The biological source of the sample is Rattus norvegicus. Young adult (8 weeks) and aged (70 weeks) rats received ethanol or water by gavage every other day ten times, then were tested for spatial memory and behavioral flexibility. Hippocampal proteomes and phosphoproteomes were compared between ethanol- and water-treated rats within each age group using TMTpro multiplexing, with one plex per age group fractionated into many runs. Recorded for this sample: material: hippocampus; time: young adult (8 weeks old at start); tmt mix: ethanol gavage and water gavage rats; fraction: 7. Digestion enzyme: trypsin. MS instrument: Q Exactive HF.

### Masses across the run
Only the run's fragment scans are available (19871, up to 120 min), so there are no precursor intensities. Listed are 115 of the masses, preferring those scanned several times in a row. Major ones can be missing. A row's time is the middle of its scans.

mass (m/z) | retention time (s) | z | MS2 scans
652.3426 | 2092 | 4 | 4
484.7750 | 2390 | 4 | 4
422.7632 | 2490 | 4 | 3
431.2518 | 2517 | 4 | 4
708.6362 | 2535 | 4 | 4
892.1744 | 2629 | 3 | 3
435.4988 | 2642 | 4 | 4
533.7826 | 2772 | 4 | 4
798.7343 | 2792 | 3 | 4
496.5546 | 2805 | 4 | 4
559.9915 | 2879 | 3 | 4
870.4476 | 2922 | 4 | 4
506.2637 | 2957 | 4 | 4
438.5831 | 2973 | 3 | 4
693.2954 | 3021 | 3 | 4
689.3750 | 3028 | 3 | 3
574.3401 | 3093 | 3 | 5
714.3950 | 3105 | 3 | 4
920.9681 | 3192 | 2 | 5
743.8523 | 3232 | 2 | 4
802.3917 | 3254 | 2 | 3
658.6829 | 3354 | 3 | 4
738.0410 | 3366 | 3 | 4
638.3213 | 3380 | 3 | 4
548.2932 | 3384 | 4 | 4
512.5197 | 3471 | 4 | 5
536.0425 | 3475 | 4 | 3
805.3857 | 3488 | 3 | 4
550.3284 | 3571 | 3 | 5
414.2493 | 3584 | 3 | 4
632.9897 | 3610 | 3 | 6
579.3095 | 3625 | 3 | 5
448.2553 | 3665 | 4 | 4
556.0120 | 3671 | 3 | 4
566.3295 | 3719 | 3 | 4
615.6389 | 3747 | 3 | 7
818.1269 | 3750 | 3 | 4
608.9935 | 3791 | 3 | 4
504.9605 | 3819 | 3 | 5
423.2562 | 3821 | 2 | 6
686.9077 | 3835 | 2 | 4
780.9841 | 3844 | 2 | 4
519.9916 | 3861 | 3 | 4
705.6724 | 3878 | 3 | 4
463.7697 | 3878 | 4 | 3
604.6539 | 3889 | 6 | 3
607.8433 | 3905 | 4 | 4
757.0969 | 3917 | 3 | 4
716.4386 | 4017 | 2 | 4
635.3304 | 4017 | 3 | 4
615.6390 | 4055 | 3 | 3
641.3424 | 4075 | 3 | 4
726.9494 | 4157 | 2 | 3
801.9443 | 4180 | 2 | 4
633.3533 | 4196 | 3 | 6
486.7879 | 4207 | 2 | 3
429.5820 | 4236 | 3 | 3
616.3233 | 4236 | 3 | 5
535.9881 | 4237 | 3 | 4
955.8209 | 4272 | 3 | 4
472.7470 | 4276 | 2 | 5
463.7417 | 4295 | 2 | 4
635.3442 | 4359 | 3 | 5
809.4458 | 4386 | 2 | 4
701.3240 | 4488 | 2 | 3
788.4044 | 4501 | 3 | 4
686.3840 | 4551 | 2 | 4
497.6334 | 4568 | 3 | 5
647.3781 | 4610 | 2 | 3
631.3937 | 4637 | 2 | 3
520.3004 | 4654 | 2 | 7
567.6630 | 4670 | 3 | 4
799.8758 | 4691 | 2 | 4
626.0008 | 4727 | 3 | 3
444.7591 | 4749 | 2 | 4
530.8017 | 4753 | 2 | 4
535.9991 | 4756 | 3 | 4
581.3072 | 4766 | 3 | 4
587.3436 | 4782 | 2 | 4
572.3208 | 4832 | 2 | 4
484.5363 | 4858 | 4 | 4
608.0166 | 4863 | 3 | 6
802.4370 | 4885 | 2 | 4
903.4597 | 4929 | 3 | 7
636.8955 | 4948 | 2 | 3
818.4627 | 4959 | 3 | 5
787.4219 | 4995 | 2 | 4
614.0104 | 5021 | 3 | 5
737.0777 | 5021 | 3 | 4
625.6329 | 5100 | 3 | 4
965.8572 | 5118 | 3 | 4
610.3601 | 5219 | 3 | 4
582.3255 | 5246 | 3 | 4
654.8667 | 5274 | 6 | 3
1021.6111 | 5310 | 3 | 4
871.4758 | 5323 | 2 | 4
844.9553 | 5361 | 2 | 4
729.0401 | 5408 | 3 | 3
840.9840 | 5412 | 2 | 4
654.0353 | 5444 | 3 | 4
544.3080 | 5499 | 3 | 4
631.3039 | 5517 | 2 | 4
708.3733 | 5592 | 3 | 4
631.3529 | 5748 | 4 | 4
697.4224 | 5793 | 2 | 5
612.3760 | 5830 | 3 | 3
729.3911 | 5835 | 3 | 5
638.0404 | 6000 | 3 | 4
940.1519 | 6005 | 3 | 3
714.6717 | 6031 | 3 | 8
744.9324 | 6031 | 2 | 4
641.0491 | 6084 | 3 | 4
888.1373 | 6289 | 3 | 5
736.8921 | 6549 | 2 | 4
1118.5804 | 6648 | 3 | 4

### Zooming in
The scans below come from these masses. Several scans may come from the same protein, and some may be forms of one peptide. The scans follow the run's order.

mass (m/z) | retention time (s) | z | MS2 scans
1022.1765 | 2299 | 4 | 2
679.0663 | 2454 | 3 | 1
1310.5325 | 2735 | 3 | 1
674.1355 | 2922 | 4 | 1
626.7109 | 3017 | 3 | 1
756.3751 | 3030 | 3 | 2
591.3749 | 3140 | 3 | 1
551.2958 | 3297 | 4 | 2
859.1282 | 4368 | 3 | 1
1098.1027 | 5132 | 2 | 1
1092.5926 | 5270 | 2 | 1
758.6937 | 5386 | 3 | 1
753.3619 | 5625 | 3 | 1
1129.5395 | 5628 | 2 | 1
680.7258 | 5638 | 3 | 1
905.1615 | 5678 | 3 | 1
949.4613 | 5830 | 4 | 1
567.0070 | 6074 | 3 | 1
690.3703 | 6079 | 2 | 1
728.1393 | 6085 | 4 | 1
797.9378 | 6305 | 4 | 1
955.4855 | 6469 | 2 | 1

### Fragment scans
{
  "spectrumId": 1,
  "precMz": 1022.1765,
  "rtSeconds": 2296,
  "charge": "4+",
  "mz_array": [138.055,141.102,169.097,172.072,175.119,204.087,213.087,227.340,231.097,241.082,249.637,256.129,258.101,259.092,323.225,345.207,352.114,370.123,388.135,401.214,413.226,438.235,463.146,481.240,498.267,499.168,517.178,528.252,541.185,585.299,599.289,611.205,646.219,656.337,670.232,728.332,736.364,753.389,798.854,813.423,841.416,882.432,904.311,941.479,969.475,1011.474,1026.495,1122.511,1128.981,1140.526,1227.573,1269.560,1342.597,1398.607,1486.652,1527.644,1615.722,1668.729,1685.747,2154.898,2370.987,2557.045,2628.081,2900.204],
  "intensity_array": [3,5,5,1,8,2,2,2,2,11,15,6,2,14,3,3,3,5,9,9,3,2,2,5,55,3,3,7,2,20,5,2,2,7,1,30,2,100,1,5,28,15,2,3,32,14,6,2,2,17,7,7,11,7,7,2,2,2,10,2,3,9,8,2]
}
Suggested sequence: RQQDAEIQGNSDGSQAGEDNAEEEEEEEEEPASPPER
Match confidence: 0.99
Peak annotations: 753.389 [y7]; 498.267 [y4]; 969.475 [b8]; 728.332 [b6]; 841.416 [b7]; 585.299 [y5]; 882.432 [y8]; 249.637 [y4^2]; 259.092 [internal-EE]; 1011.474 [y9]; 241.082 [internal-EE-H2O]; 1342.597 [b12]; 1685.747 [b16]; 401.214 [y3]; 388.135 [internal-EEE]; 175.119 [y1]; 1398.607 [y12]; 1269.560 [y11]; 656.337 [y6]; 1486.652 [b14]; 528.252 [b4]; 1227.573 [b11]; 1026.495 [b9]; 256.129 [internal-PAS]; 813.423 [a7]; 599.289 [b5]; 169.097 [internal-PA]; 370.123 [internal-EEE-H2O]; 481.240 [y4-NH3]; 141.102 [internal-PA-CO]; 941.479 [a8]; 517.178 [internal-EEEE]; 413.226 [b3]; 231.097 [internal-EE-CO]; 2154.898 [b21-NH3]; 736.364 [y7-NH3]; 1668.729 [b16-NH3]; 1527.644 [y13]; 798.854 [b15-H2O^2]; 172.072 [internal-GN]

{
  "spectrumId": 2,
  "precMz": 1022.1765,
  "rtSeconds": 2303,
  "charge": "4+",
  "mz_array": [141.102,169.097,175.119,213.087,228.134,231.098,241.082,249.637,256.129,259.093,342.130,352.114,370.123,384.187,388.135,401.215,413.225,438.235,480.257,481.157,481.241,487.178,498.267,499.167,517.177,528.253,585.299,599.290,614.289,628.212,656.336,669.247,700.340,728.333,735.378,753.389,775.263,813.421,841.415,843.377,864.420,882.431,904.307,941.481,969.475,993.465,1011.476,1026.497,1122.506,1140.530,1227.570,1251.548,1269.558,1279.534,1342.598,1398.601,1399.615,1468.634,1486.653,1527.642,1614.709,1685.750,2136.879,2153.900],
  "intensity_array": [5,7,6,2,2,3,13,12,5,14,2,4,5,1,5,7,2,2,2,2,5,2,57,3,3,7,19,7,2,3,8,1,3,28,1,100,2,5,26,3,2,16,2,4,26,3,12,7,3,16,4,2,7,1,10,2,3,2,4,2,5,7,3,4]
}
Same precursor as scan 1 and at about the same time. The peaks in common include scan 1's y5, y6, y7, y8, y9, y11, y12 and y13.
Suggested sequence: RQQDAEIQGNSDGSQAGEDNAEEEEEEEEEPASPPER
Match confidence: 0.99
Peak annotations: 753.389 [y7]; 498.267 [y4]; 728.333 [b6]; 969.475 [b8]; 841.415 [b7]; 585.299 [y5]; 1140.530 [b10]; 882.431 [y8]; 259.093 [internal-EE]; 241.082 [internal-EE-H2O]; 249.637 [y4^2]; 1011.476 [y9]; 1342.598 [b12]; 656.336 [y6]; 528.253 [b4]; 1685.750 [b16]; 401.215 [y3]; 169.097 [internal-PA]; 1026.497 [b9]; 1269.558 [y11]; 599.290 [b5]; 175.119 [y1]; 1614.709 [b15]; 388.135 [internal-EEE]; 141.102 [internal-PA-CO]; 481.241 [y4-NH3]; 813.421 [a7]; 370.123 [internal-EEE-H2O]; 256.129 [internal-PAS]; 2153.900 [b21-H2O]; 941.481 [a8]; 1227.570 [b11]; 1486.653 [b14]; 231.098 [internal-EE-CO]; 517.177 [internal-EEEE]; 1122.506 [y10-H2O]; 1399.615 [b13]; 843.377 [b16^2]; 993.465 [y9-H2O]; 700.340 [a6]; 1527.642 [y13]; 614.289 [b11^2]; 1398.601 [y12]; 413.225 [b3]; 1251.548 [y11-H2O]; 864.420 [y8-H2O]; 1468.634 [b14-H2O]; 480.257 [y4-H2O]; 735.378 [y7-H2O]; 384.187 [y3-NH3]

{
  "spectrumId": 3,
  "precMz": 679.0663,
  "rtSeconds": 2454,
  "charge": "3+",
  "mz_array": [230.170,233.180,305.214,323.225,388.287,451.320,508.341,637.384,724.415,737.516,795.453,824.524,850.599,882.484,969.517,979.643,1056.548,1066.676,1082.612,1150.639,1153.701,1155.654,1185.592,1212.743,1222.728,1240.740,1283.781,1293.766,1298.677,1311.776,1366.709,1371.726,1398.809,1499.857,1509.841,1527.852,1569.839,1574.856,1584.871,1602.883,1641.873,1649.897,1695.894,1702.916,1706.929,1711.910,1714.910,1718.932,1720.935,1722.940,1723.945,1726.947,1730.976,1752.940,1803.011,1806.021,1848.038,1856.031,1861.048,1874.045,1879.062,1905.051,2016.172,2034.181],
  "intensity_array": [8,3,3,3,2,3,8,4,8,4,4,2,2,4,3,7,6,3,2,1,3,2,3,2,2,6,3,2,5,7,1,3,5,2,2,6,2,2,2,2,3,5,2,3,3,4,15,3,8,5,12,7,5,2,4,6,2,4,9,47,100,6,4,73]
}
Suggested sequence: [+304.2071]-K[+304.2071]LESSSASEGK[+304.2071]
Match confidence: 0.99
Peak annotations: 508.341 [y2]; 724.415 [y4]; 979.643 [b3]; 1311.776 [b7]; 1056.548 [y8]; 1240.740 [b6]; 1527.852 [b9]; 1398.809 [b8]; 1298.677 [y10]; 737.516 [b1]; 795.453 [y5]; 637.384 [y3]; 882.484 [y6]; 305.214 [tag ion]; 1153.701 [b5]; 1066.676 [b4]; 1185.592 [y9]; 451.320 [y1]; 969.517 [y7]; 1283.781 [a7]; 1584.871 [b10]; 850.599 [b2]; 1222.728 [b6-H2O]; 1212.743 [a6]; 1293.766 [b7-H2O]; 1509.841 [b9-H2O]; 1499.857 [a9]

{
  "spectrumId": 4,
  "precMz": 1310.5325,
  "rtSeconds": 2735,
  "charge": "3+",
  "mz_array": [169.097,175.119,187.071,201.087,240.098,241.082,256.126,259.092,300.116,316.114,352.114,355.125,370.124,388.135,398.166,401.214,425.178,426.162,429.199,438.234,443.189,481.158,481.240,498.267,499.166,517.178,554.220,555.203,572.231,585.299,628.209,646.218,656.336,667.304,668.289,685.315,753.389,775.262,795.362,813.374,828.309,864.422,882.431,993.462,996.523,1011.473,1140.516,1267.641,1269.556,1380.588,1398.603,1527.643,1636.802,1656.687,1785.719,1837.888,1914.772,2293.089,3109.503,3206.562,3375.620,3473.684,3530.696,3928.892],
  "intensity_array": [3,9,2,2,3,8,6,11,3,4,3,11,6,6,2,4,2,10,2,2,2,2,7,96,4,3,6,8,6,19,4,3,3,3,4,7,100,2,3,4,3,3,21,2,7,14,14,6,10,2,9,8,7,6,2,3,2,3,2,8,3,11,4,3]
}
Compared with scan 1, this peptide measures about 156.10 Da lighter. Recurring here: that scan's y5, y6, y7, y8, y9, y11, y12 and y13. Shifted by that mass: that scan's b5 to 443.189 (b4 here), b6 to 572.231 (b5 here), b7 to 685.315 (b6 here), b8 to 813.374 (b7 here).
Suggested sequence: QQDAEIQGNSDGSQAGEDNAEEEEEEEEEPASPPER
Match confidence: 0.99
Peak annotations: 753.389 [y7]; 498.267 [y4]; 882.431 [y8]; 585.299 [y5]; 1140.516 [y10]; 1011.473 [y9]; 259.092 [internal-EE]; 355.125 [b3-NH3]; 426.162 [b4-NH3]; 1269.556 [y11]; 1398.603 [y12]; 175.119 [y1]; 1527.643 [y13]; 555.203 [b5-NH3]; 241.082 [internal-EE-H2O]; 685.315 [b6]; 481.240 [y4-NH3]; 554.220 [b5-H2O]; 388.135 [internal-EEE]; 370.124 [internal-EEE-H2O]; 572.231 [b5]; 1656.687 [y14]; 316.114 [internal-DAE]; 401.214 [y3]; 813.374 [b7]; 668.289 [b6-NH3]; 864.422 [y8-H2O]; 795.362 [b7-H2O]; 667.304 [b6-H2O]; 517.178 [internal-EEEE]; 656.336 [y6]; 240.098 [b2-NH3]; 169.097 [internal-PA]; 1785.719 [y15]; 429.199 [internal-DAEI]; 1380.588 [y12-H2O]; 1914.772 [y16]; 201.087 [internal-AE]; 425.178 [b4-H2O]; 993.462 [y9-H2O]; 187.071 [internal-DA]; 443.189 [b4]

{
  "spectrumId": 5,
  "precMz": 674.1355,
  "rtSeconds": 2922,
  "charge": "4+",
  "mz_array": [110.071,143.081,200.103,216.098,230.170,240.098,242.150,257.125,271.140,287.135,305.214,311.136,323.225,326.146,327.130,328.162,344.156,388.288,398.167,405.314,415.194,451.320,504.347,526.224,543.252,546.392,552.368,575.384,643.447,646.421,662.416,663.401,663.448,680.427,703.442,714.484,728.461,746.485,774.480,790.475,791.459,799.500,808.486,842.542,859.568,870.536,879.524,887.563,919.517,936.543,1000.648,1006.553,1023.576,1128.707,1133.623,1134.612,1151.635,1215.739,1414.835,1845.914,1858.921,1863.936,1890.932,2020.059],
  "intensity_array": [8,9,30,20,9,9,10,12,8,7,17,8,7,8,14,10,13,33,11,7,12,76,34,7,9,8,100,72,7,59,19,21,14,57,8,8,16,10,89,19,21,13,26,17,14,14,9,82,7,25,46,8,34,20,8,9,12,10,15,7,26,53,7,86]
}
Suggested sequence: K[+304.2071]AAAQLLQSQAQQSGAQQTK[+304.2071]
Match confidence: 0.98
Peak annotations: 552.368 [y2]; 774.480 [b5]; 887.563 [b6]; 451.320 [y1]; 575.384 [b3]; 646.421 [b4]; 680.427 [y3]; 1000.648 [b7]; 1023.576 [y7]; 504.347 [b2]; 200.103 [internal-AQ]; 808.486 [y4]; 936.543 [y6]; 663.401 [y3-NH3]; 791.459 [y4-NH3]; 216.098 [internal-QS]; 1128.707 [b8]; 790.475 [y4-H2O]; 662.416 [y3-H2O]; 305.214 [tag ion]; 1414.835 [b11]; 859.568 [a6]; 870.536 [b6-NH3]; 344.156 [internal-QSQ]; 257.125 [internal-QQ]; 1151.635 [y8]; 415.194 [internal-QSQA]; 242.150 [internal-QL]; 746.485 [a5]; 1215.739 [b9]; 328.162 [internal-QAQ]; 879.524 [y5]; 143.081 [internal-AA]; 1134.612 [y8-NH3]; 271.140 [internal-AAQ]; 1006.553 [y7-NH3]; 1133.623 [y8-H2O]; 326.146 [internal-QSQ-H2O]; 405.314 [a1]; 287.135 [internal-SQA]; 919.517 [y6-NH3]

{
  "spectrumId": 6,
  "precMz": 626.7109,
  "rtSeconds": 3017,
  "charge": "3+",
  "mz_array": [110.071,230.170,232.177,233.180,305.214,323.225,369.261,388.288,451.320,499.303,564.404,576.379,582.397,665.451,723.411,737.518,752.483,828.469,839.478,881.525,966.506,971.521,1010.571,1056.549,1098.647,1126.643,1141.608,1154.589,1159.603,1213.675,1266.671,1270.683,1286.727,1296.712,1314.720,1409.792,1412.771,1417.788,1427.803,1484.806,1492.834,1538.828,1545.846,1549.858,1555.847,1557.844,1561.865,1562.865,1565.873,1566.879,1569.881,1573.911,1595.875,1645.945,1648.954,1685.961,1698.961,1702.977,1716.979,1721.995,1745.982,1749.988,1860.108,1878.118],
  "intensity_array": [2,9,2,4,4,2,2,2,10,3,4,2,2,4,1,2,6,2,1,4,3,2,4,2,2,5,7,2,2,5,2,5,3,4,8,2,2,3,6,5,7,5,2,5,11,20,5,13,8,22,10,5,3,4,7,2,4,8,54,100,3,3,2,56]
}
Suggested sequence: [+304.2071]-K[+304.2071]MEESTLK[+304.2071]
Match confidence: 0.90
Peak annotations: 1878.118 [precursor]; 451.320 [y1]; 1314.720 [b6]; 1141.608 [y7]; 752.483 [y4]; 1427.803 [b7]; 1126.643 [b4]; 1213.675 [b5]; 564.404 [y2]; 305.214 [tag ion]; 881.525 [y5]; 665.451 [y3]; 1296.712 [b6-H2O]; 1010.571 [y6]; 499.303 [b3^2]; 1286.727 [a6]; 1098.647 [a4]; 369.261 [b1^2]; 1409.792 [b7-H2O]; 737.518 [b1]

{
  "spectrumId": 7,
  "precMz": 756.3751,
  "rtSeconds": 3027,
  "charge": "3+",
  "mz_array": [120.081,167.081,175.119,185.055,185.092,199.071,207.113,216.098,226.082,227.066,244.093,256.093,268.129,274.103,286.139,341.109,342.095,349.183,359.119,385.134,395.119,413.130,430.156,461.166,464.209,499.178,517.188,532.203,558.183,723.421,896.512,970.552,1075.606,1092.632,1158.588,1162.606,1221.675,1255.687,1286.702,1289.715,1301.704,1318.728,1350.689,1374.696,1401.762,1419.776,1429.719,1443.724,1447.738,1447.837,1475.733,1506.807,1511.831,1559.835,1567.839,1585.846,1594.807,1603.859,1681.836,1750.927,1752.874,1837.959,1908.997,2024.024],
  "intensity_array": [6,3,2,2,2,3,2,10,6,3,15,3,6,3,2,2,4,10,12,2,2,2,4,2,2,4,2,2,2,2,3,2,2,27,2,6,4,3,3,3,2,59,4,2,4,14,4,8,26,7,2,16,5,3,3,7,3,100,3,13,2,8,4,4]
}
Suggested sequence: NEDASFPSTPEPVK[+304.2071]DSSR
Match confidence: 0.99
Peak annotations: 1603.859 [y12]; 1318.728 [y9]; 1092.632 [y7]; 1506.807 [y11]; 244.093 [b2]; 1419.776 [y10]; 1750.927 [y13]; 359.119 [b3]; 349.183 [y3]; 216.098 [a2]; 1837.959 [y14]; 1585.846 [y12-H2O]; 268.129 [internal-PST-H2O]; 120.081 [Imm-F]; 226.082 [b2-H2O]; 1401.762 [y10-H2O]; 342.095 [b3-NH3]; 1908.997 [y15]; 2024.024 [y16]; 430.156 [b4]; 499.178 [b5-H2O]; 1221.675 [y8]; 167.081 [internal-PS-H2O]; 227.066 [b2-NH3]; 256.093 [internal-DAS-H2O]; 896.512 [y5]; 274.103 [internal-DAS]; 1075.606 [y7-NH3]; 413.130 [b4-NH3]; 185.092 [internal-PS]; 175.119 [y1]; 517.188 [b5]; 970.552 [internal-PEPVK[+304.2071]D]; 341.109 [b3-H2O]; 286.139 [internal-PST]; 1301.704 [y9-NH3]; 464.209 [y4]

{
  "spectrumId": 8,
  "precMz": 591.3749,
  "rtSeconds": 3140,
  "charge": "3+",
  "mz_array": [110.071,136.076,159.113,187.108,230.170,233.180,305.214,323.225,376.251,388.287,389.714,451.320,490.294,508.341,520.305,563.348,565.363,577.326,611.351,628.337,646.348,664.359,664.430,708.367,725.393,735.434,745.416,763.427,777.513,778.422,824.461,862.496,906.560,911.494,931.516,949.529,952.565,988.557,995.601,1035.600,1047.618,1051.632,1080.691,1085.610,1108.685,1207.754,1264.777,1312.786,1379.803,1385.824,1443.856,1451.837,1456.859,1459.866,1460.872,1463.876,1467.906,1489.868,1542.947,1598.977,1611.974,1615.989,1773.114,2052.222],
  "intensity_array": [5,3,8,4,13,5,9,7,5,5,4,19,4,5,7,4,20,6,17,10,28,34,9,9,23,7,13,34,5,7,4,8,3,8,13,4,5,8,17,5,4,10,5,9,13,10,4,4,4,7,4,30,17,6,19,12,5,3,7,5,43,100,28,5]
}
Suggested sequence: [+304.2071]-K[+304.2071]EELVGGK[+304.2071]
Match confidence: 0.90
Peak annotations: 565.363 [y3]; 451.320 [y1]; 995.601 [b3]; 1108.685 [b4]; 1207.754 [b5]; 664.430 [y4]; 305.214 [tag ion]; 1035.600 [y7]; 508.341 [y2]; 1080.691 [a4]; 777.513 [y5]; 1264.777 [b6]; 906.560 [y6]

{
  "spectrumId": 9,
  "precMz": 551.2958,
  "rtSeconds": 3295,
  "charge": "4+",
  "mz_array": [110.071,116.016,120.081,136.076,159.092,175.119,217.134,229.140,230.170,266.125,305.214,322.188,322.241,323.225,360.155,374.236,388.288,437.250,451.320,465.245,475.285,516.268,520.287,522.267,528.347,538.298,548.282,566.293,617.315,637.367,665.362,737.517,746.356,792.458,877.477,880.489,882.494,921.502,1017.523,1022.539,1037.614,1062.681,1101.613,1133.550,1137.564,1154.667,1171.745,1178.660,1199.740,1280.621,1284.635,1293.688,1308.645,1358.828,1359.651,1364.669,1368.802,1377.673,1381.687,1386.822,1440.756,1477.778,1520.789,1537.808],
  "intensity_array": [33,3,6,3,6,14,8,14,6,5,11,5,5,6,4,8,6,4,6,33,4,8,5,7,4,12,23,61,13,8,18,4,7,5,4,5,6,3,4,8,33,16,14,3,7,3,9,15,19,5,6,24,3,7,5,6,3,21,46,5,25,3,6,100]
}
Suggested sequence: [+304.2071]-C[+57.0215]TVPFDK[+304.2071]ETGFHR
Match confidence: 0.99
Peak annotations: 1537.808 [y10]; 566.293 [b2]; 465.245 [b1]; 110.071 [Imm-H]; 1440.756 [y9]; 1293.688 [y8]; 548.282 [b2-H2O]; 665.362 [b3]; 1178.660 [y7]; 175.119 [y1]; 617.315 [y5]; 538.298 [a2]; 305.214 [tag ion]; 637.367 [a3]; 516.268 [y4]; 746.356 [y6]; 120.081 [Imm-F]; 1520.789 [y10-NH3]; 792.458 [internal-PFDK[+304.2071]]; 360.155 [internal-PFD]; 437.250 [a1]; 921.502 [internal-PFDK[+304.2071]E]

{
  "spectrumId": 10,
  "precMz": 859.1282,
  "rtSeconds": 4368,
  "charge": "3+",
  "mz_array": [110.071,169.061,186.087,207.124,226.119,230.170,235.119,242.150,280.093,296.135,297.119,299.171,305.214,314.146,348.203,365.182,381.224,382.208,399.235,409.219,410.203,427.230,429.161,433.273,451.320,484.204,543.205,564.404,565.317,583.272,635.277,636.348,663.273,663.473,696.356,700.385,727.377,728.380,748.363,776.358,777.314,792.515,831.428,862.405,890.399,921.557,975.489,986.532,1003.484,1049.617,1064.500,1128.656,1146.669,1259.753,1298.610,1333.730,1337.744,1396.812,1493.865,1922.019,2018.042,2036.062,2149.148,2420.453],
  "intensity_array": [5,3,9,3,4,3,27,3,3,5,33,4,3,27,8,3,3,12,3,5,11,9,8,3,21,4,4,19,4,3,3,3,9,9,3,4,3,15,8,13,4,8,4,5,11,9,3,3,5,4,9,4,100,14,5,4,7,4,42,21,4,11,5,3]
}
Suggested sequence: QGQIINPSEDPHLPQEEVLK[+304.2071]
Match confidence: 0.99
Peak annotations: 1146.669 [y7]; 1493.865 [y10]; 297.119 [b3-NH3]; 314.146 [b3]; 235.119 [internal-PH]; 1922.019 [y14]; 451.320 [y1]; 564.404 [y2]; 1259.753 [y8]; 2036.062 [y15]; 410.203 [b4-NH3]; 663.473 [y3]; 1064.500 [b10-H2O]; 921.557 [y5]; 427.230 [b4]; 186.087 [b2]; 663.273 [internal-PSEDPH]; 348.203 [internal-PHL]; 792.515 [y4]; 429.161 [internal-PSED]; 2149.148 [y16]; 296.135 [b3-H2O]; 110.071 [Imm-H]; 409.219 [b4-H2O]; 1298.610 [b12-H2O]; 1396.812 [y9]; 1128.656 [y7-H2O]; 299.171 [internal-GQI]; 1049.617 [y6]; 2018.042 [y15-H2O]; 226.119 [internal-PQ]; 484.204 [internal-PQEE]; 169.061 [b2-NH3]; 583.272 [internal-PQEEV]; 399.235 [a4]; 636.348 [b6-H2O]; 207.124 [internal-PH-CO]; 305.214 [tag ion]; 242.150 [internal-QI]; 696.356 [internal-PQEEVL]

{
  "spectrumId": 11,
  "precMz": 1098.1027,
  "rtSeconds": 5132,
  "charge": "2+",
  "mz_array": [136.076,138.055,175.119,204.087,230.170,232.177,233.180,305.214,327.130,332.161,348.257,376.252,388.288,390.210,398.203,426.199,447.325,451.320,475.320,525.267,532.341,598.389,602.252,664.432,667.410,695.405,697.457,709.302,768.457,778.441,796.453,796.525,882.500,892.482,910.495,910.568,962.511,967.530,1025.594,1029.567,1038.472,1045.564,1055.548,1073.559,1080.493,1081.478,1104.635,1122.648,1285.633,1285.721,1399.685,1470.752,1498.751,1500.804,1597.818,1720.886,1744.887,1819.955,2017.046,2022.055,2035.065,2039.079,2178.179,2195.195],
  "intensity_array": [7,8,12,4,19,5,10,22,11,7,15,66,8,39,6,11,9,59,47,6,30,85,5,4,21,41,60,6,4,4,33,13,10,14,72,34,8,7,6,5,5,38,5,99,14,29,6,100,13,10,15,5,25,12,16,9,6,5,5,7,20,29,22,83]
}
Suggested sequence: [+304.2071]-AVGYTNYPDNVVFK[+304.2071]
Match confidence: 0.99
Peak annotations: 1122.648 [y7]; 1073.559 [b7]; 598.389 [y2]; 2195.195 [precursor]; 910.495 [b6]; 376.252 [b1]; 697.457 [y3]; 451.320 [y1]; 475.320 [b2]; 695.405 [b4]; 1045.564 [a7]; 910.568 [y5]; 796.453 [b5]; 532.341 [b3]; 1498.751 [b11]; 305.214 [tag ion]; 667.410 [a4]; 1597.818 [b12]; 348.257 [a1]; 1399.685 [b10]; 892.482 [b6-H2O]; 796.525 [y4]; 1285.633 [b9]; 1500.804 [y10]; 327.130 [internal-PDN]; 426.199 [internal-PDNV]; 1285.721 [y8]; 882.500 [a6]; 1720.886 [y12]; 447.325 [a2]; 136.076 [Imm-Y]; 525.267 [internal-PDNVV]; 1104.635 [y7-H2O]; 1025.594 [y6]; 1744.887 [b13]; 1055.548 [b7-H2O]; 1819.955 [y13]; 1470.752 [a11]; 768.457 [a5]; 778.441 [b5-H2O]

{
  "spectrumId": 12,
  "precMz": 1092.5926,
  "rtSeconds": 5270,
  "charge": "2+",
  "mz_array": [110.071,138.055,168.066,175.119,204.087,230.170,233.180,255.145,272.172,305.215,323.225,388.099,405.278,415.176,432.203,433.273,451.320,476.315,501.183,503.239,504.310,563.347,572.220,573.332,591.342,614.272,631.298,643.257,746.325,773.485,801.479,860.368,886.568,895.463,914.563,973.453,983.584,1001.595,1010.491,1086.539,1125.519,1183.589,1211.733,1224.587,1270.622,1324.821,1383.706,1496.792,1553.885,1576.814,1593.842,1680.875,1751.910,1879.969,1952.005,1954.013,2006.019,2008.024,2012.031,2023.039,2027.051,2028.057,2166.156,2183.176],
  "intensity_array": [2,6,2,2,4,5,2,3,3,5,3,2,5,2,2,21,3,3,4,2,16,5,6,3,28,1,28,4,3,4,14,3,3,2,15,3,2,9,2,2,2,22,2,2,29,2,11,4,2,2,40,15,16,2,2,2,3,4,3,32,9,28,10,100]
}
Suggested sequence: [+304.2071]-QASPLISPLLNDQAC[+57.0215]PR
Match confidence: 0.99
Peak annotations: 1593.842 [y14]; 1270.622 [y11]; 631.298 [y5]; 591.342 [b3]; 1183.589 [y10]; 433.273 [b1]; 504.310 [b2]; 1751.910 [y16]; 1680.875 [y15]; 914.563 [b6]; 801.479 [b5]; 1383.706 [y12]; 1001.595 [b7]; 563.347 [a3]; 305.215 [tag ion]; 405.278 [a1]; 773.485 [a5]; 1496.792 [y13]; 860.368 [y7]; 272.172 [y2]; 255.145 [y2-NH3]; 973.453 [y8]; 886.568 [a6]; 476.315 [a2]; 746.325 [y6]; 573.332 [b3-H2O]; 1553.885 [b12]; 983.584 [b7-H2O]; 503.239 [y4]; 1211.733 [b9]; 1324.821 [b10]; 1576.814 [y14-NH3]; 175.119 [y1]; 1086.539 [y9]; 432.203 [y3]; 415.176 [y3-NH3]; 614.272 [y5-NH3]

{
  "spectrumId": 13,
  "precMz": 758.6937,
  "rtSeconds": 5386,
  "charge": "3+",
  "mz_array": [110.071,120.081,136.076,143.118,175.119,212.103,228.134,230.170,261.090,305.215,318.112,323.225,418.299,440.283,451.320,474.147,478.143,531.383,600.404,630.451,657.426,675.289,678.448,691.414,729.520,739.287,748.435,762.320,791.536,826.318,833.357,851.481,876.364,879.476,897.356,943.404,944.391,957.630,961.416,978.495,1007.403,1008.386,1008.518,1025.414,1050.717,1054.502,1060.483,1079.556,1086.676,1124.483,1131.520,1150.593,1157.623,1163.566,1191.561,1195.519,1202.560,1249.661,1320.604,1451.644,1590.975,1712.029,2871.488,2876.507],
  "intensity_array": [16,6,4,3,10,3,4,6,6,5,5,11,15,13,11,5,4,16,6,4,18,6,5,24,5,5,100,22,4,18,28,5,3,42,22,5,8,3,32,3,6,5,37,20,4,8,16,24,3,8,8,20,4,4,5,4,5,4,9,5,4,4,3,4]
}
Suggested sequence: [+304.2071]-LLC[+57.0215]GMEAAVQASC[+57.0215]M[+15.9949]QER
Match confidence: 0.99
Peak annotations: 748.435 [b4]; 879.476 [b5]; 1008.518 [b6]; 961.416 [y8-CH4SO]; 833.357 [y7-CH4SO]; 691.414 [b3]; 1079.556 [b7]; 762.320 [y6-CH4SO]; 897.356 [y7]; 1150.593 [b8]; 1025.414 [y8]; 826.318 [y6]; 531.383 [b2]; 1060.483 [y9-CH4SO]; 418.299 [b1]; 175.119 [y1]; 1124.483 [y9]; 1131.520 [y10-CH4SO]; 261.090 [internal-ME]; 1007.403 [y8-H2O]; 675.289 [y5-CH4SO]; 318.112 [internal-GME]; 305.215 [tag ion]; 739.287 [y5]; 851.481 [a5]; 1202.560 [y11-CH4SO]; 1008.386 [y8-NH3]; 1249.661 [b9]; 228.134 [internal-VQ]; 1195.519 [y10]; 478.143 [internal-C[+57.0215]GME]

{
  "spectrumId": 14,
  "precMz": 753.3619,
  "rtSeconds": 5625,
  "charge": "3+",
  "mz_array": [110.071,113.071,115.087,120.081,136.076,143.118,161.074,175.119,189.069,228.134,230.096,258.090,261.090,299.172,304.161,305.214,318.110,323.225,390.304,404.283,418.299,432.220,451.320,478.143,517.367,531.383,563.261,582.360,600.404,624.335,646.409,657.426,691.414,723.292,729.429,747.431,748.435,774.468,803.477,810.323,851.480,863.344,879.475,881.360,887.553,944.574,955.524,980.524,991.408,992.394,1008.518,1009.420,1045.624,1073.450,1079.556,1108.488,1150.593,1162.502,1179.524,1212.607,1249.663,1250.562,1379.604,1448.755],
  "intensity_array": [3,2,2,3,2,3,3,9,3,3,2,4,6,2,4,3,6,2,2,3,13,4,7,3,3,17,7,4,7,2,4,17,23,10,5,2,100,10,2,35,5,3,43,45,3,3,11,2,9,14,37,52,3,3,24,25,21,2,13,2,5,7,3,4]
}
Relative to scan 13, this peptide measures about 16.00 Da lighter. The peaks in common include scan 13's b3, b4, b5, b6, b7, b8, b9 and y1. Shifted by that mass: that scan's y5 to 723.292, y6 to 810.323, y7 to 881.360, y8 to 1009.420, y9 to 1108.488.
Suggested sequence: [+304.2071]-LLC[+57.0215]GMEAAVQASC[+57.0215]MQER
Match confidence: 0.99
Peak annotations: 748.435 [b4]; 1009.420 [y8]; 881.360 [y7]; 879.475 [b5]; 1008.518 [b6]; 810.323 [y6]; 1108.488 [y9]; 1079.556 [b7]; 691.414 [b3]; 1150.593 [b8]; 531.383 [b2]; 992.394 [y8-NH3]; 1179.524 [y10]; 418.299 [b1]; 723.292 [y5]; 175.119 [y1]; 991.408 [y8-H2O]; 1250.562 [y11]; 563.261 [y4]; 261.090 [internal-ME]; 318.110 [internal-GME]; 851.480 [a5]; 1249.663 [b9]; 432.220 [y3]; 1448.755 [b11]; 304.161 [y2]; 478.143 [internal-C[+57.0215]GME]; 228.134 [internal-VQ]; 1379.604 [y12]; 189.069 [internal-GM]; 863.344 [y7-H2O]; 305.214 [tag ion]; 161.074 [internal-GM-CO]; 390.304 [a1]; 1162.502 [y10-NH3]; 980.524 [a6]; 299.172 [internal-AVQ]

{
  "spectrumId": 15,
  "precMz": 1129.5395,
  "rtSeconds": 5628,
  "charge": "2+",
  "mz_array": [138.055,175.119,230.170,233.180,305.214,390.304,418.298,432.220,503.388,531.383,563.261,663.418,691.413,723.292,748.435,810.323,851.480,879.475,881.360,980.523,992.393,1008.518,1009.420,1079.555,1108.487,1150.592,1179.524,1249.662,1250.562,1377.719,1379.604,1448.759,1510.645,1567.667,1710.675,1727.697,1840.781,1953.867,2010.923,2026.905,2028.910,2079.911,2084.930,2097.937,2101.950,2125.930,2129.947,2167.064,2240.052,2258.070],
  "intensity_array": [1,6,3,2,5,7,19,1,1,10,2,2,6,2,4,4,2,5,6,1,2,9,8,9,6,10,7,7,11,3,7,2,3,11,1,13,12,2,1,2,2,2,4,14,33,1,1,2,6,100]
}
Same neutral mass as scan 14, in a different charge state and at about the same time. Shared peaks include that scan's y5, y6, y7, y8, y9, y10, y11 and y12.
Suggested sequence: [+304.2071]-LLC[+57.0215]GMEAAVQASC[+57.0215]MQER
Match confidence: 0.99
Peak annotations: 2258.070 [precursor]; 418.298 [b1]; 1727.697 [y15]; 1840.781 [y16]; 1250.562 [y11]; 1567.667 [y14]; 1150.592 [b8]; 531.383 [b2]; 1008.518 [b6]; 1079.555 [b7]; 1009.420 [y8]; 390.304 [a1]; 1179.524 [y10]; 1249.662 [b9]; 1379.604 [y12]; 1108.487 [y9]; 881.360 [y7]; 691.413 [b3]; 175.119 [y1]; 305.214 [tag ion]; 879.475 [b5]; 748.435 [b4]; 810.323 [y6]; 1510.645 [y13]; 1377.719 [b10]; 851.480 [a5]; 663.418 [a3]; 1448.759 [b11]; 723.292 [y5]; 992.393 [y8-NH3]; 563.261 [y4]; 1710.675 [y15-NH3]; 980.523 [a6]; 503.388 [a2]; 432.220 [y3]

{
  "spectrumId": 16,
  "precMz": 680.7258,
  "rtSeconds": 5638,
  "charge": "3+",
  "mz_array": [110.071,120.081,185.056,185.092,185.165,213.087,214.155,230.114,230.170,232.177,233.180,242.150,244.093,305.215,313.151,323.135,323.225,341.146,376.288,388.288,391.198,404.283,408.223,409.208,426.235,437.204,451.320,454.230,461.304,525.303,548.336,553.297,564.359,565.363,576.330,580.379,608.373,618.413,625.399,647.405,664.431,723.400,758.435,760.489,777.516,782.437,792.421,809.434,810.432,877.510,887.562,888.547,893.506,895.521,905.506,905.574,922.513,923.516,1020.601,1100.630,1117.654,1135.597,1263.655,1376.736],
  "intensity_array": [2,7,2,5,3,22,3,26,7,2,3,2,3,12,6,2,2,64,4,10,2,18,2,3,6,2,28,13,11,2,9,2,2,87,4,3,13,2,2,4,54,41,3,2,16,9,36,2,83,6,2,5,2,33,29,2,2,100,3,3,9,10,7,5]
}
Suggested sequence: [+304.2071]-VGFDSLPDQLVNK[+304.2071]
Match confidence: 0.99
Peak annotations: 923.516 [b6]; 565.363 [y2]; 810.432 [b5]; 341.146 [internal-PDQ]; 664.431 [y3]; 723.400 [b4]; 792.421 [b5-H2O]; 895.521 [a6]; 905.506 [b6-H2O]; 451.320 [y1]; 213.087 [internal-PD]; 404.283 [b1]; 777.516 [y4]; 454.230 [internal-LPDQ]; 608.373 [b3]; 305.215 [tag ion]; 461.304 [b2]; 1135.597 [b8]; 1117.654 [y7]; 548.336 [y2-NH3]; 782.437 [a5]; 1263.655 [b9]; 120.081 [Imm-F]; 185.092 [internal-PD-CO]; 888.547 [y5-NH3]; 1376.736 [b10]; 647.405 [y3-NH3]; 376.288 [a1]; 1100.630 [y7-NH3]; 1020.601 [y6]; 244.093 [internal-DQ]; 580.379 [a3]; 214.155 [internal-QL-CO]; 905.574 [y5]; 553.297 [internal-PDQLV]; 760.489 [y4-NH3]; 242.150 [internal-QL]

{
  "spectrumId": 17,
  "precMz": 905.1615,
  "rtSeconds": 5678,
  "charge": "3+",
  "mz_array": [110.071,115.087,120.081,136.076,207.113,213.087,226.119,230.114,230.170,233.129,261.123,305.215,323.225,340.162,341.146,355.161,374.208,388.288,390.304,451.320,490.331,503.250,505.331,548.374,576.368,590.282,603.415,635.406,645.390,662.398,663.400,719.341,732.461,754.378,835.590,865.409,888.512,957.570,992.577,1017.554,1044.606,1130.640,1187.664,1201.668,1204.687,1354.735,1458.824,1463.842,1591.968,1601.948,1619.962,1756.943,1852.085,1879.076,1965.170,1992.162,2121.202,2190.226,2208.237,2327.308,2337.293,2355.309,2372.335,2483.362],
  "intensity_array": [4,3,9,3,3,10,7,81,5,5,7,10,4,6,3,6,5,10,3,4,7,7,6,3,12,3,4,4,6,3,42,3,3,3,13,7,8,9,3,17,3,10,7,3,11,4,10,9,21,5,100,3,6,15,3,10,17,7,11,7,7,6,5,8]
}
Suggested sequence: [+304.2071]-LSASPQELGK[+304.2071]PYLESFQPN
Match confidence: 0.99
Peak annotations: 1619.962 [b10]; 230.114 [y2]; 663.400 [b4]; 1591.968 [a10]; 1017.554 [b7]; 576.368 [b3]; 305.215 [tag ion]; 213.087 [y2-NH3]; 1130.640 [b8]; 120.081 [Imm-F]; 957.570 [internal-PQELGK[+304.2071]]; 888.512 [b6]; 261.123 [internal-PY]; 1187.664 [b9]; 490.331 [internal-GK[+304.2071]]; 226.119 [internal-PQ]; 503.250 [internal-PYLE]; 340.162 [y3-H2O]; 505.331 [b2]; 355.161 [internal-PQE]; 645.390 [b4-H2O]; 374.208 [internal-PYL]; 233.129 [internal-PY-CO]; 1601.948 [b10-H2O]; 635.406 [a4]; 603.415 [internal-LGK[+304.2071]]; 390.304 [a1]; 732.461 [internal-ELGK[+304.2071]]; 590.282 [internal-PYLES]; 548.374 [a3]; 341.146 [y3-NH3]; 136.076 [Imm-Y]

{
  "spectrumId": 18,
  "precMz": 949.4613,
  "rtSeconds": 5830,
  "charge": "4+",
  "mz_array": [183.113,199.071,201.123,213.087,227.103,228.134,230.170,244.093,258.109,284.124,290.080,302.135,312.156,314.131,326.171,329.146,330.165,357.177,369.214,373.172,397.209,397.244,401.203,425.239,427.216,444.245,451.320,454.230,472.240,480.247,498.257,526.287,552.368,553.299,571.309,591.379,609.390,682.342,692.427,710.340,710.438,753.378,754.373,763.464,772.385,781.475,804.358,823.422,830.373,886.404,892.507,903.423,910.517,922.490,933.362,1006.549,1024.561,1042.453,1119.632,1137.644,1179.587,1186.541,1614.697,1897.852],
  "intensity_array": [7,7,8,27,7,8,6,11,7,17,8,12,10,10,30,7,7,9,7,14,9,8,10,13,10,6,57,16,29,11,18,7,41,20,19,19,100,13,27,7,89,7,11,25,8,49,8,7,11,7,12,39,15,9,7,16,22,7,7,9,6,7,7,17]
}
Suggested sequence: VTEAAVSNMPEGLTPDLVQEAC[+57.0215]ESELNEATGTK[+304.2071]
Match confidence: 0.99
Peak annotations: 609.390 [y3]; 710.438 [y4]; 451.320 [y1]; 781.475 [y5]; 552.368 [y2]; 903.423 [b9]; 326.171 [internal-PDL]; 472.240 [b5]; 213.087 [internal-PD]; 692.427 [y4-H2O]; 763.464 [y5-H2O]; 1024.561 [y7]; 553.299 [b6-H2O]; 591.379 [y3-H2O]; 571.309 [b6]; 498.257 [internal-PEGLT]; 284.124 [internal-PEG]; 1006.549 [y7-H2O]; 454.230 [b5-H2O]; 910.517 [y6]; 373.172 [internal-TEAA]; 425.239 [internal-PDLV]; 682.342 [internal-PDLVQE]; 892.507 [y6-H2O]; 302.135 [internal-TEA]; 754.373 [b8-H2O]; 244.093 [internal-NE]; 427.216 [internal-LTPD]; 312.156 [b3-H2O]; 401.203 [b4]; 357.177 [internal-VQE]; 397.209 [internal-PEGL]; 1137.644 [y8]; 228.134 [internal-VQ]; 290.080 [internal-C[+57.0215]E]; 772.385 [b8]; 201.123 [b2]; 183.113 [b2-H2O]; 258.109 [internal-QE]; 227.103 [internal-PE]; 1119.632 [y8-H2O]; 329.146 [internal-QEA]; 369.214 [internal-GLTP]; 886.404 [b9-NH3]; 330.165 [b3]; 1186.541 [b12]; 444.245 [a5]

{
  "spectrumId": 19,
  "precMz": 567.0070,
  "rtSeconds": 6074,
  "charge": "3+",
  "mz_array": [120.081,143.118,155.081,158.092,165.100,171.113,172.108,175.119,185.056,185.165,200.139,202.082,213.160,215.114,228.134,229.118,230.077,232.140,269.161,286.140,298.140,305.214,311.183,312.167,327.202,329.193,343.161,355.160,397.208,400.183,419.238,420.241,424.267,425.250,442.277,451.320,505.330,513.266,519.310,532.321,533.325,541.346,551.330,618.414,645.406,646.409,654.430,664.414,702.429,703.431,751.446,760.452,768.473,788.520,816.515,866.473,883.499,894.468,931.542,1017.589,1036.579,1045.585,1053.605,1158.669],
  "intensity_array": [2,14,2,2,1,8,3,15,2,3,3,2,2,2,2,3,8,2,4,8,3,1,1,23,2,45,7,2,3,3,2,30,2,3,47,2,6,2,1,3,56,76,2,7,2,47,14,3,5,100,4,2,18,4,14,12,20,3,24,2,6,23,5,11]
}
Suggested sequence: [+304.2071]-DLIGIDNLVIPGR
Match confidence: 0.99
Peak annotations: 703.431 [b4]; 541.346 [y5]; 533.325 [b2]; 646.409 [b3]; 442.277 [y4]; 329.193 [y3]; 420.241 [b1]; 931.542 [b6]; 1045.585 [b7]; 312.167 [y3-NH3]; 883.499 [y8]; 768.473 [y7]; 175.119 [y1]; 816.515 [b5]; 654.430 [y6]; 143.118 [internal-IG-CO]; 866.473 [y8-NH3]; 1158.669 [b8]; 230.077 [internal-DN]; 171.113 [internal-IG]; 286.140 [internal-GID]; 618.414 [a3]; 343.161 [internal-IDN]; 1036.579 [y10-NH3]; 505.330 [a2]; 1053.605 [y10]; 751.446 [y7-NH3]; 788.520 [a5]; 200.139 [internal-NL-CO]; 185.165 [internal-LV-CO]; 229.118 [internal-ID]; 400.183 [internal-GIDN]; 425.250 [y4-NH3]; 232.140 [y2]; 155.081 [internal-PG]; 228.134 [internal-NL]; 158.092 [y1-NH3]; 215.114 [y2-NH3]; 1017.589 [a7]; 202.082 [internal-DN-CO]; 327.202 [internal-NLV]; 424.267 [y4-H2O]; 213.160 [internal-LV]; 165.100 [y3^2]; 305.214 [tag ion]; 311.183 [y3-H2O]

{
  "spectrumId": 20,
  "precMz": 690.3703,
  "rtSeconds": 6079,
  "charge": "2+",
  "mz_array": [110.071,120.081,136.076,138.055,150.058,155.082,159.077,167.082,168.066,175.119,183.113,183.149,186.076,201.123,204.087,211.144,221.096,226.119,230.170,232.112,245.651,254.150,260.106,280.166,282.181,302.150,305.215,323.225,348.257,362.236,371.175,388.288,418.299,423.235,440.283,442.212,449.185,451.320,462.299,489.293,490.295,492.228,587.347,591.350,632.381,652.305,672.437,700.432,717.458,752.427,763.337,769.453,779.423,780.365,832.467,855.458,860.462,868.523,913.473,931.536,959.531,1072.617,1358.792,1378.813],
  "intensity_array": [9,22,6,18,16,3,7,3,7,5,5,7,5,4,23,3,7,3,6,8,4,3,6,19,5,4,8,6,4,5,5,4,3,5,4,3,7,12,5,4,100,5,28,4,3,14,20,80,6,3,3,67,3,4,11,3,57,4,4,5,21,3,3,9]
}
Suggested sequence: [+304.2071]-GQPLC[+57.0215]VLSAM
Match confidence: 0.99
Peak annotations: 490.295 [b2]; 700.432 [b4]; 860.462 [b5]; 587.347 [b3]; 959.531 [b6]; 672.437 [a4]; 150.058 [y1]; 832.467 [a5]; 305.215 [tag ion]; 232.112 [internal-C[+57.0215]V-CO]; 221.096 [y2]; 183.149 [internal-PL-CO]; 159.077 [internal-SA]; 260.106 [internal-C[+57.0215]V]; 362.236 [b1]; 371.175 [internal-PLC[+57.0215]]; 462.299 [a2]; 931.536 [a6]; 183.113 [internal-LS-H2O]; 201.123 [internal-LS]; 211.144 [internal-PL]; 226.119 [internal-QP]; 1072.617 [b7]

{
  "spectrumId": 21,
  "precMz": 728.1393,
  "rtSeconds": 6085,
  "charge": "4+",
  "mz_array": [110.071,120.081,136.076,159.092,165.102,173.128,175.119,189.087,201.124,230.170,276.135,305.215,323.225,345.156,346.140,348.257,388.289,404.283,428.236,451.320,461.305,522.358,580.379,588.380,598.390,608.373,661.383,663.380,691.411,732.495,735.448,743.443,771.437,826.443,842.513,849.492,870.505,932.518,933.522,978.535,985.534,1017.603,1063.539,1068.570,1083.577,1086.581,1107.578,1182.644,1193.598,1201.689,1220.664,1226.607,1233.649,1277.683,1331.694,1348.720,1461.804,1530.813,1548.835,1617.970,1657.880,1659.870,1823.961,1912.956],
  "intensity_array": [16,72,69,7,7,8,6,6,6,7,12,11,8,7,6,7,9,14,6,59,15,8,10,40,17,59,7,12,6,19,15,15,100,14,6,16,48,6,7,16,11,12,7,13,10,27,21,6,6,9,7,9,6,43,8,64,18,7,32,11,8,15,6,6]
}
Suggested sequence: [+304.2071]-VGFYVN[+0.9840]TFQSIAGLEENFHK[+304.2071]
Match confidence: 0.99
Peak annotations: 771.437 [b4]; 120.081 [Imm-F]; 136.076 [Imm-Y]; 1348.720 [y9]; 608.373 [b3]; 451.320 [y1]; 870.505 [b5]; 1277.683 [y8]; 588.380 [y2]; 1548.835 [y11]; 1086.581 [b7]; 1107.578 [y6]; 1461.804 [y10]; 978.535 [y5]; 110.071 [Imm-H]; 849.492 [y4]; 743.443 [a4]; 735.448 [y3]; 1659.870 [y12-NH3]; 461.305 [b2]; 404.283 [b1]; 1068.570 [b7-H2O]; 276.135 [internal-FQ]; 305.215 [tag ion]; 985.534 [b6]; 580.379 [a3]; 1331.694 [y9-NH3]; 173.128 [internal-SI-CO]; 1530.813 [y11-H2O]; 1220.664 [y7]; 842.513 [a5]; 1823.961 [y13]; 1233.649 [b8]; 201.124 [internal-SI]

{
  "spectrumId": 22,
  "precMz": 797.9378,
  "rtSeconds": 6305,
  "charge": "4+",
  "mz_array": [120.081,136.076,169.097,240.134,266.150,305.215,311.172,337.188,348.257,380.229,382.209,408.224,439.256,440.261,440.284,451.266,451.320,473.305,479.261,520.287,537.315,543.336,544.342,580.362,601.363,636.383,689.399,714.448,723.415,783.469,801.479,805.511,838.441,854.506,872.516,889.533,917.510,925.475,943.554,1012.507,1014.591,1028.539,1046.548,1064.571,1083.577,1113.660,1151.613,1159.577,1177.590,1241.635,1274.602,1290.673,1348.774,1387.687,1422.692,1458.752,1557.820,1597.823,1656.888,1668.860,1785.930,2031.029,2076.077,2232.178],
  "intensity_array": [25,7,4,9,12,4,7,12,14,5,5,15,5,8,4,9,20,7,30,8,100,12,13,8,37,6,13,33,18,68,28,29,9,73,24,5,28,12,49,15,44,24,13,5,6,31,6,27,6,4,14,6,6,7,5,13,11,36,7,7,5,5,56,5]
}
Suggested sequence: [+304.2071]-PAAGLSAAAVPPAAAAPLLDFSSDSVPPAPR
Match confidence: 0.99
Peak annotations: 537.315 [y5]; 854.506 [b7-H2O]; 783.469 [b6-H2O]; 2076.077 [y21]; 943.554 [b8]; 1014.591 [b9]; 601.363 [b4]; 1597.823 [y15]; 714.448 [b5]; 1113.660 [b10]; 479.261 [internal-PPAAAA]; 801.479 [b6]; 1159.577 [y11]; 120.081 [Imm-F]; 872.516 [b7]; 723.415 [y7]; 408.224 [internal-PPAAA]; 1012.507 [y10]; 1274.602 [y12]; 544.342 [b3]; 925.475 [y9]; 266.150 [internal-PPA]; 337.188 [internal-PPAA]; 240.134 [internal-PAA]; 838.441 [y8]; 440.261 [y4]; 520.287 [y5-NH3]; 311.172 [internal-PAAA]; 1668.860 [y16]; 1387.687 [y13]; 473.305 [b2]; 636.383 [y6]; 382.209 [internal-PAAAA]; 439.256 [internal-PLLD]; 305.215 [tag ion]; 169.097 [internal-PA]

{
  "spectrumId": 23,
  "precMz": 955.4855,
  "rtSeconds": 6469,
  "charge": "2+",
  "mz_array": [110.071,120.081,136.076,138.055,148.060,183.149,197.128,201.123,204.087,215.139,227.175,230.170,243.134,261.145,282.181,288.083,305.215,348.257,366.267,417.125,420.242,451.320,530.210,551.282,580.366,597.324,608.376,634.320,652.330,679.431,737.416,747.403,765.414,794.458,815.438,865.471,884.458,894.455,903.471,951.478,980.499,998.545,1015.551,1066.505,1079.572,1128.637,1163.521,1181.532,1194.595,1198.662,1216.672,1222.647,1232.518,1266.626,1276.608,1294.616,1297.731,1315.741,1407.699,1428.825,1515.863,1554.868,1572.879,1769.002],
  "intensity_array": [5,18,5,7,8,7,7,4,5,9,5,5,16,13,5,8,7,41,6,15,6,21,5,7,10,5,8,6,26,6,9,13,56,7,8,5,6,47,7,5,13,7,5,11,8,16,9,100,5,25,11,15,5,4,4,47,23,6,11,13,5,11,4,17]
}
Suggested sequence: [+304.2071]-DMTLEGDDLILEIE
Match confidence: 0.99
Peak annotations: 1181.532 [b8]; 765.414 [b4]; 894.455 [b5]; 1294.616 [b9]; 652.330 [b3]; 243.134 [y2-H2O]; 417.125 [internal-EGDD]; 261.145 [y2]; 747.403 [b4-H2O]; 1066.505 [b7]; 1407.699 [b10]; 737.416 [a4]; 1163.521 [b8-H2O]; 215.139 [internal-TL]; 148.060 [y1]; 288.083 [internal-GDD]; 197.128 [internal-TL-H2O]; 551.282 [b2]; 305.215 [tag ion]; 634.320 [b3-H2O]; 420.242 [b1]; 951.478 [b6]; 227.175 [internal-LI]; 1276.608 [b9-H2O]; 1266.626 [a9]

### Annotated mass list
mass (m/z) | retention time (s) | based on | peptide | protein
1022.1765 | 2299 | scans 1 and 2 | RQQDAEIQGNSDGSQAGEDNAEEEEEEEEEPASPPER | Ngef
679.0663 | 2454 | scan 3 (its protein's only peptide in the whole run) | [+304.2071]-K[+304.2071]LESSSASEGK[+304.2071] | Caskin1 (rests on one peptide)
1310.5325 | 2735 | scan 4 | QQDAEIQGNSDGSQAGEDNAEEEEEEEEEPASPPER | Ngef
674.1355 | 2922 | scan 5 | K[+304.2071]AAAQLLQSQAQQSGAQQTK[+304.2071] | Septin11
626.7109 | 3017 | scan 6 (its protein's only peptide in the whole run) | [+304.2071]-K[+304.2071]MEESTLK[+304.2071] | Sult1d1 (rests on one peptide)
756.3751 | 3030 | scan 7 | NEDASFPSTPEPVK[+304.2071]DSSR | Rtn4
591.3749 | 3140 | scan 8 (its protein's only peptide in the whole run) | [+304.2071]-K[+304.2071]EELVGGK[+304.2071] | Map3k10 (rests on one peptide)
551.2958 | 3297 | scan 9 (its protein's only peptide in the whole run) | [+304.2071]-C[+57.0215]TVPFDK[+304.2071]ETGFHR | Slirp (rests on one peptide)
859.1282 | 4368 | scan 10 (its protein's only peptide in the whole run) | QGQIINPSEDPHLPQEEVLK[+304.2071] | Bckdha (rests on one peptide)
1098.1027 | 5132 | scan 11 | [+304.2071]-AVGYTNYPDNVVFK[+304.2071] | Pc
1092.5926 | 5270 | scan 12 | [+304.2071]-QASPLISPLLNDQAC[+57.0215]PR | Farp1
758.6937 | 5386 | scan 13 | [+304.2071]-LLC[+57.0215]GMEAAVQASC[+57.0215]M[+15.9949]QER | Snph
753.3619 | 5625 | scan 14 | [+304.2071]-LLC[+57.0215]GMEAAVQASC[+57.0215]MQER | Snph
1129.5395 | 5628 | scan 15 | [+304.2071]-LLC[+57.0215]GMEAAVQASC[+57.0215]MQER | Snph
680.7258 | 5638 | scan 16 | [+304.2071]-VGFDSLPDQLVNK[+304.2071] | Septin11
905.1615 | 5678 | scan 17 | [+304.2071]-LSASPQELGK[+304.2071]PYLESFQPN | Rtn4
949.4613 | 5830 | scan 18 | VTEAAVSNMPEGLTPDLVQEAC[+57.0215]ESELNEATGTK[+304.2071] | Rtn4
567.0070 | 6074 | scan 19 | [+304.2071]-DLIGIDNLVIPGR | Farp1
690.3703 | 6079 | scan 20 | [+304.2071]-GQPLC[+57.0215]VLSAM | Pc
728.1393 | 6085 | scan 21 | [+304.2071]-VGFYVN[+0.9840]TFQSIAGLEENFHK[+304.2071] | Bin1
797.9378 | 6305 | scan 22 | [+304.2071]-PAAGLSAAAVPPAAAAPLLDFSSDSVPPAPR | Rtn4
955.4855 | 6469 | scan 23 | [+304.2071]-DMTLEGDDLILEIE | Pc

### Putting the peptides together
- Scans 1, 2 and 4: 2 peptides of Ephexin-1 (Ngef, Q5BKC9). These scans cover residues 188-224 of its 701 residues.
- Scans 5 and 16: 2 peptides of Septin-11 (Septin11, B3GNI6). These scans cover residues 22-34 and 399-418 of its 431 residues.
- Scans 7, 17, 18 and 22: 4 peptides of Reticulon-4 (Rtn4, Q9JK11). These scans cover residues 61-91, 421-438, 515-547 and 763-781 of its 1163 residues.
- Scans 11, 20 and 23: 3 peptides of Pyruvate carboxylase, mitochondrial (Pc, P52873). These scans cover residues 648-661, 1134-1143 and 1165-1178 of its 1178 residues.
- Scans 12 and 19: 2 peptides of FERM, ARHGEF and pleckstrin domain-containing protein 1 (Farp1, F1LYQ8). These scans cover residues 511-527 and 750-762 of its 1049 residues.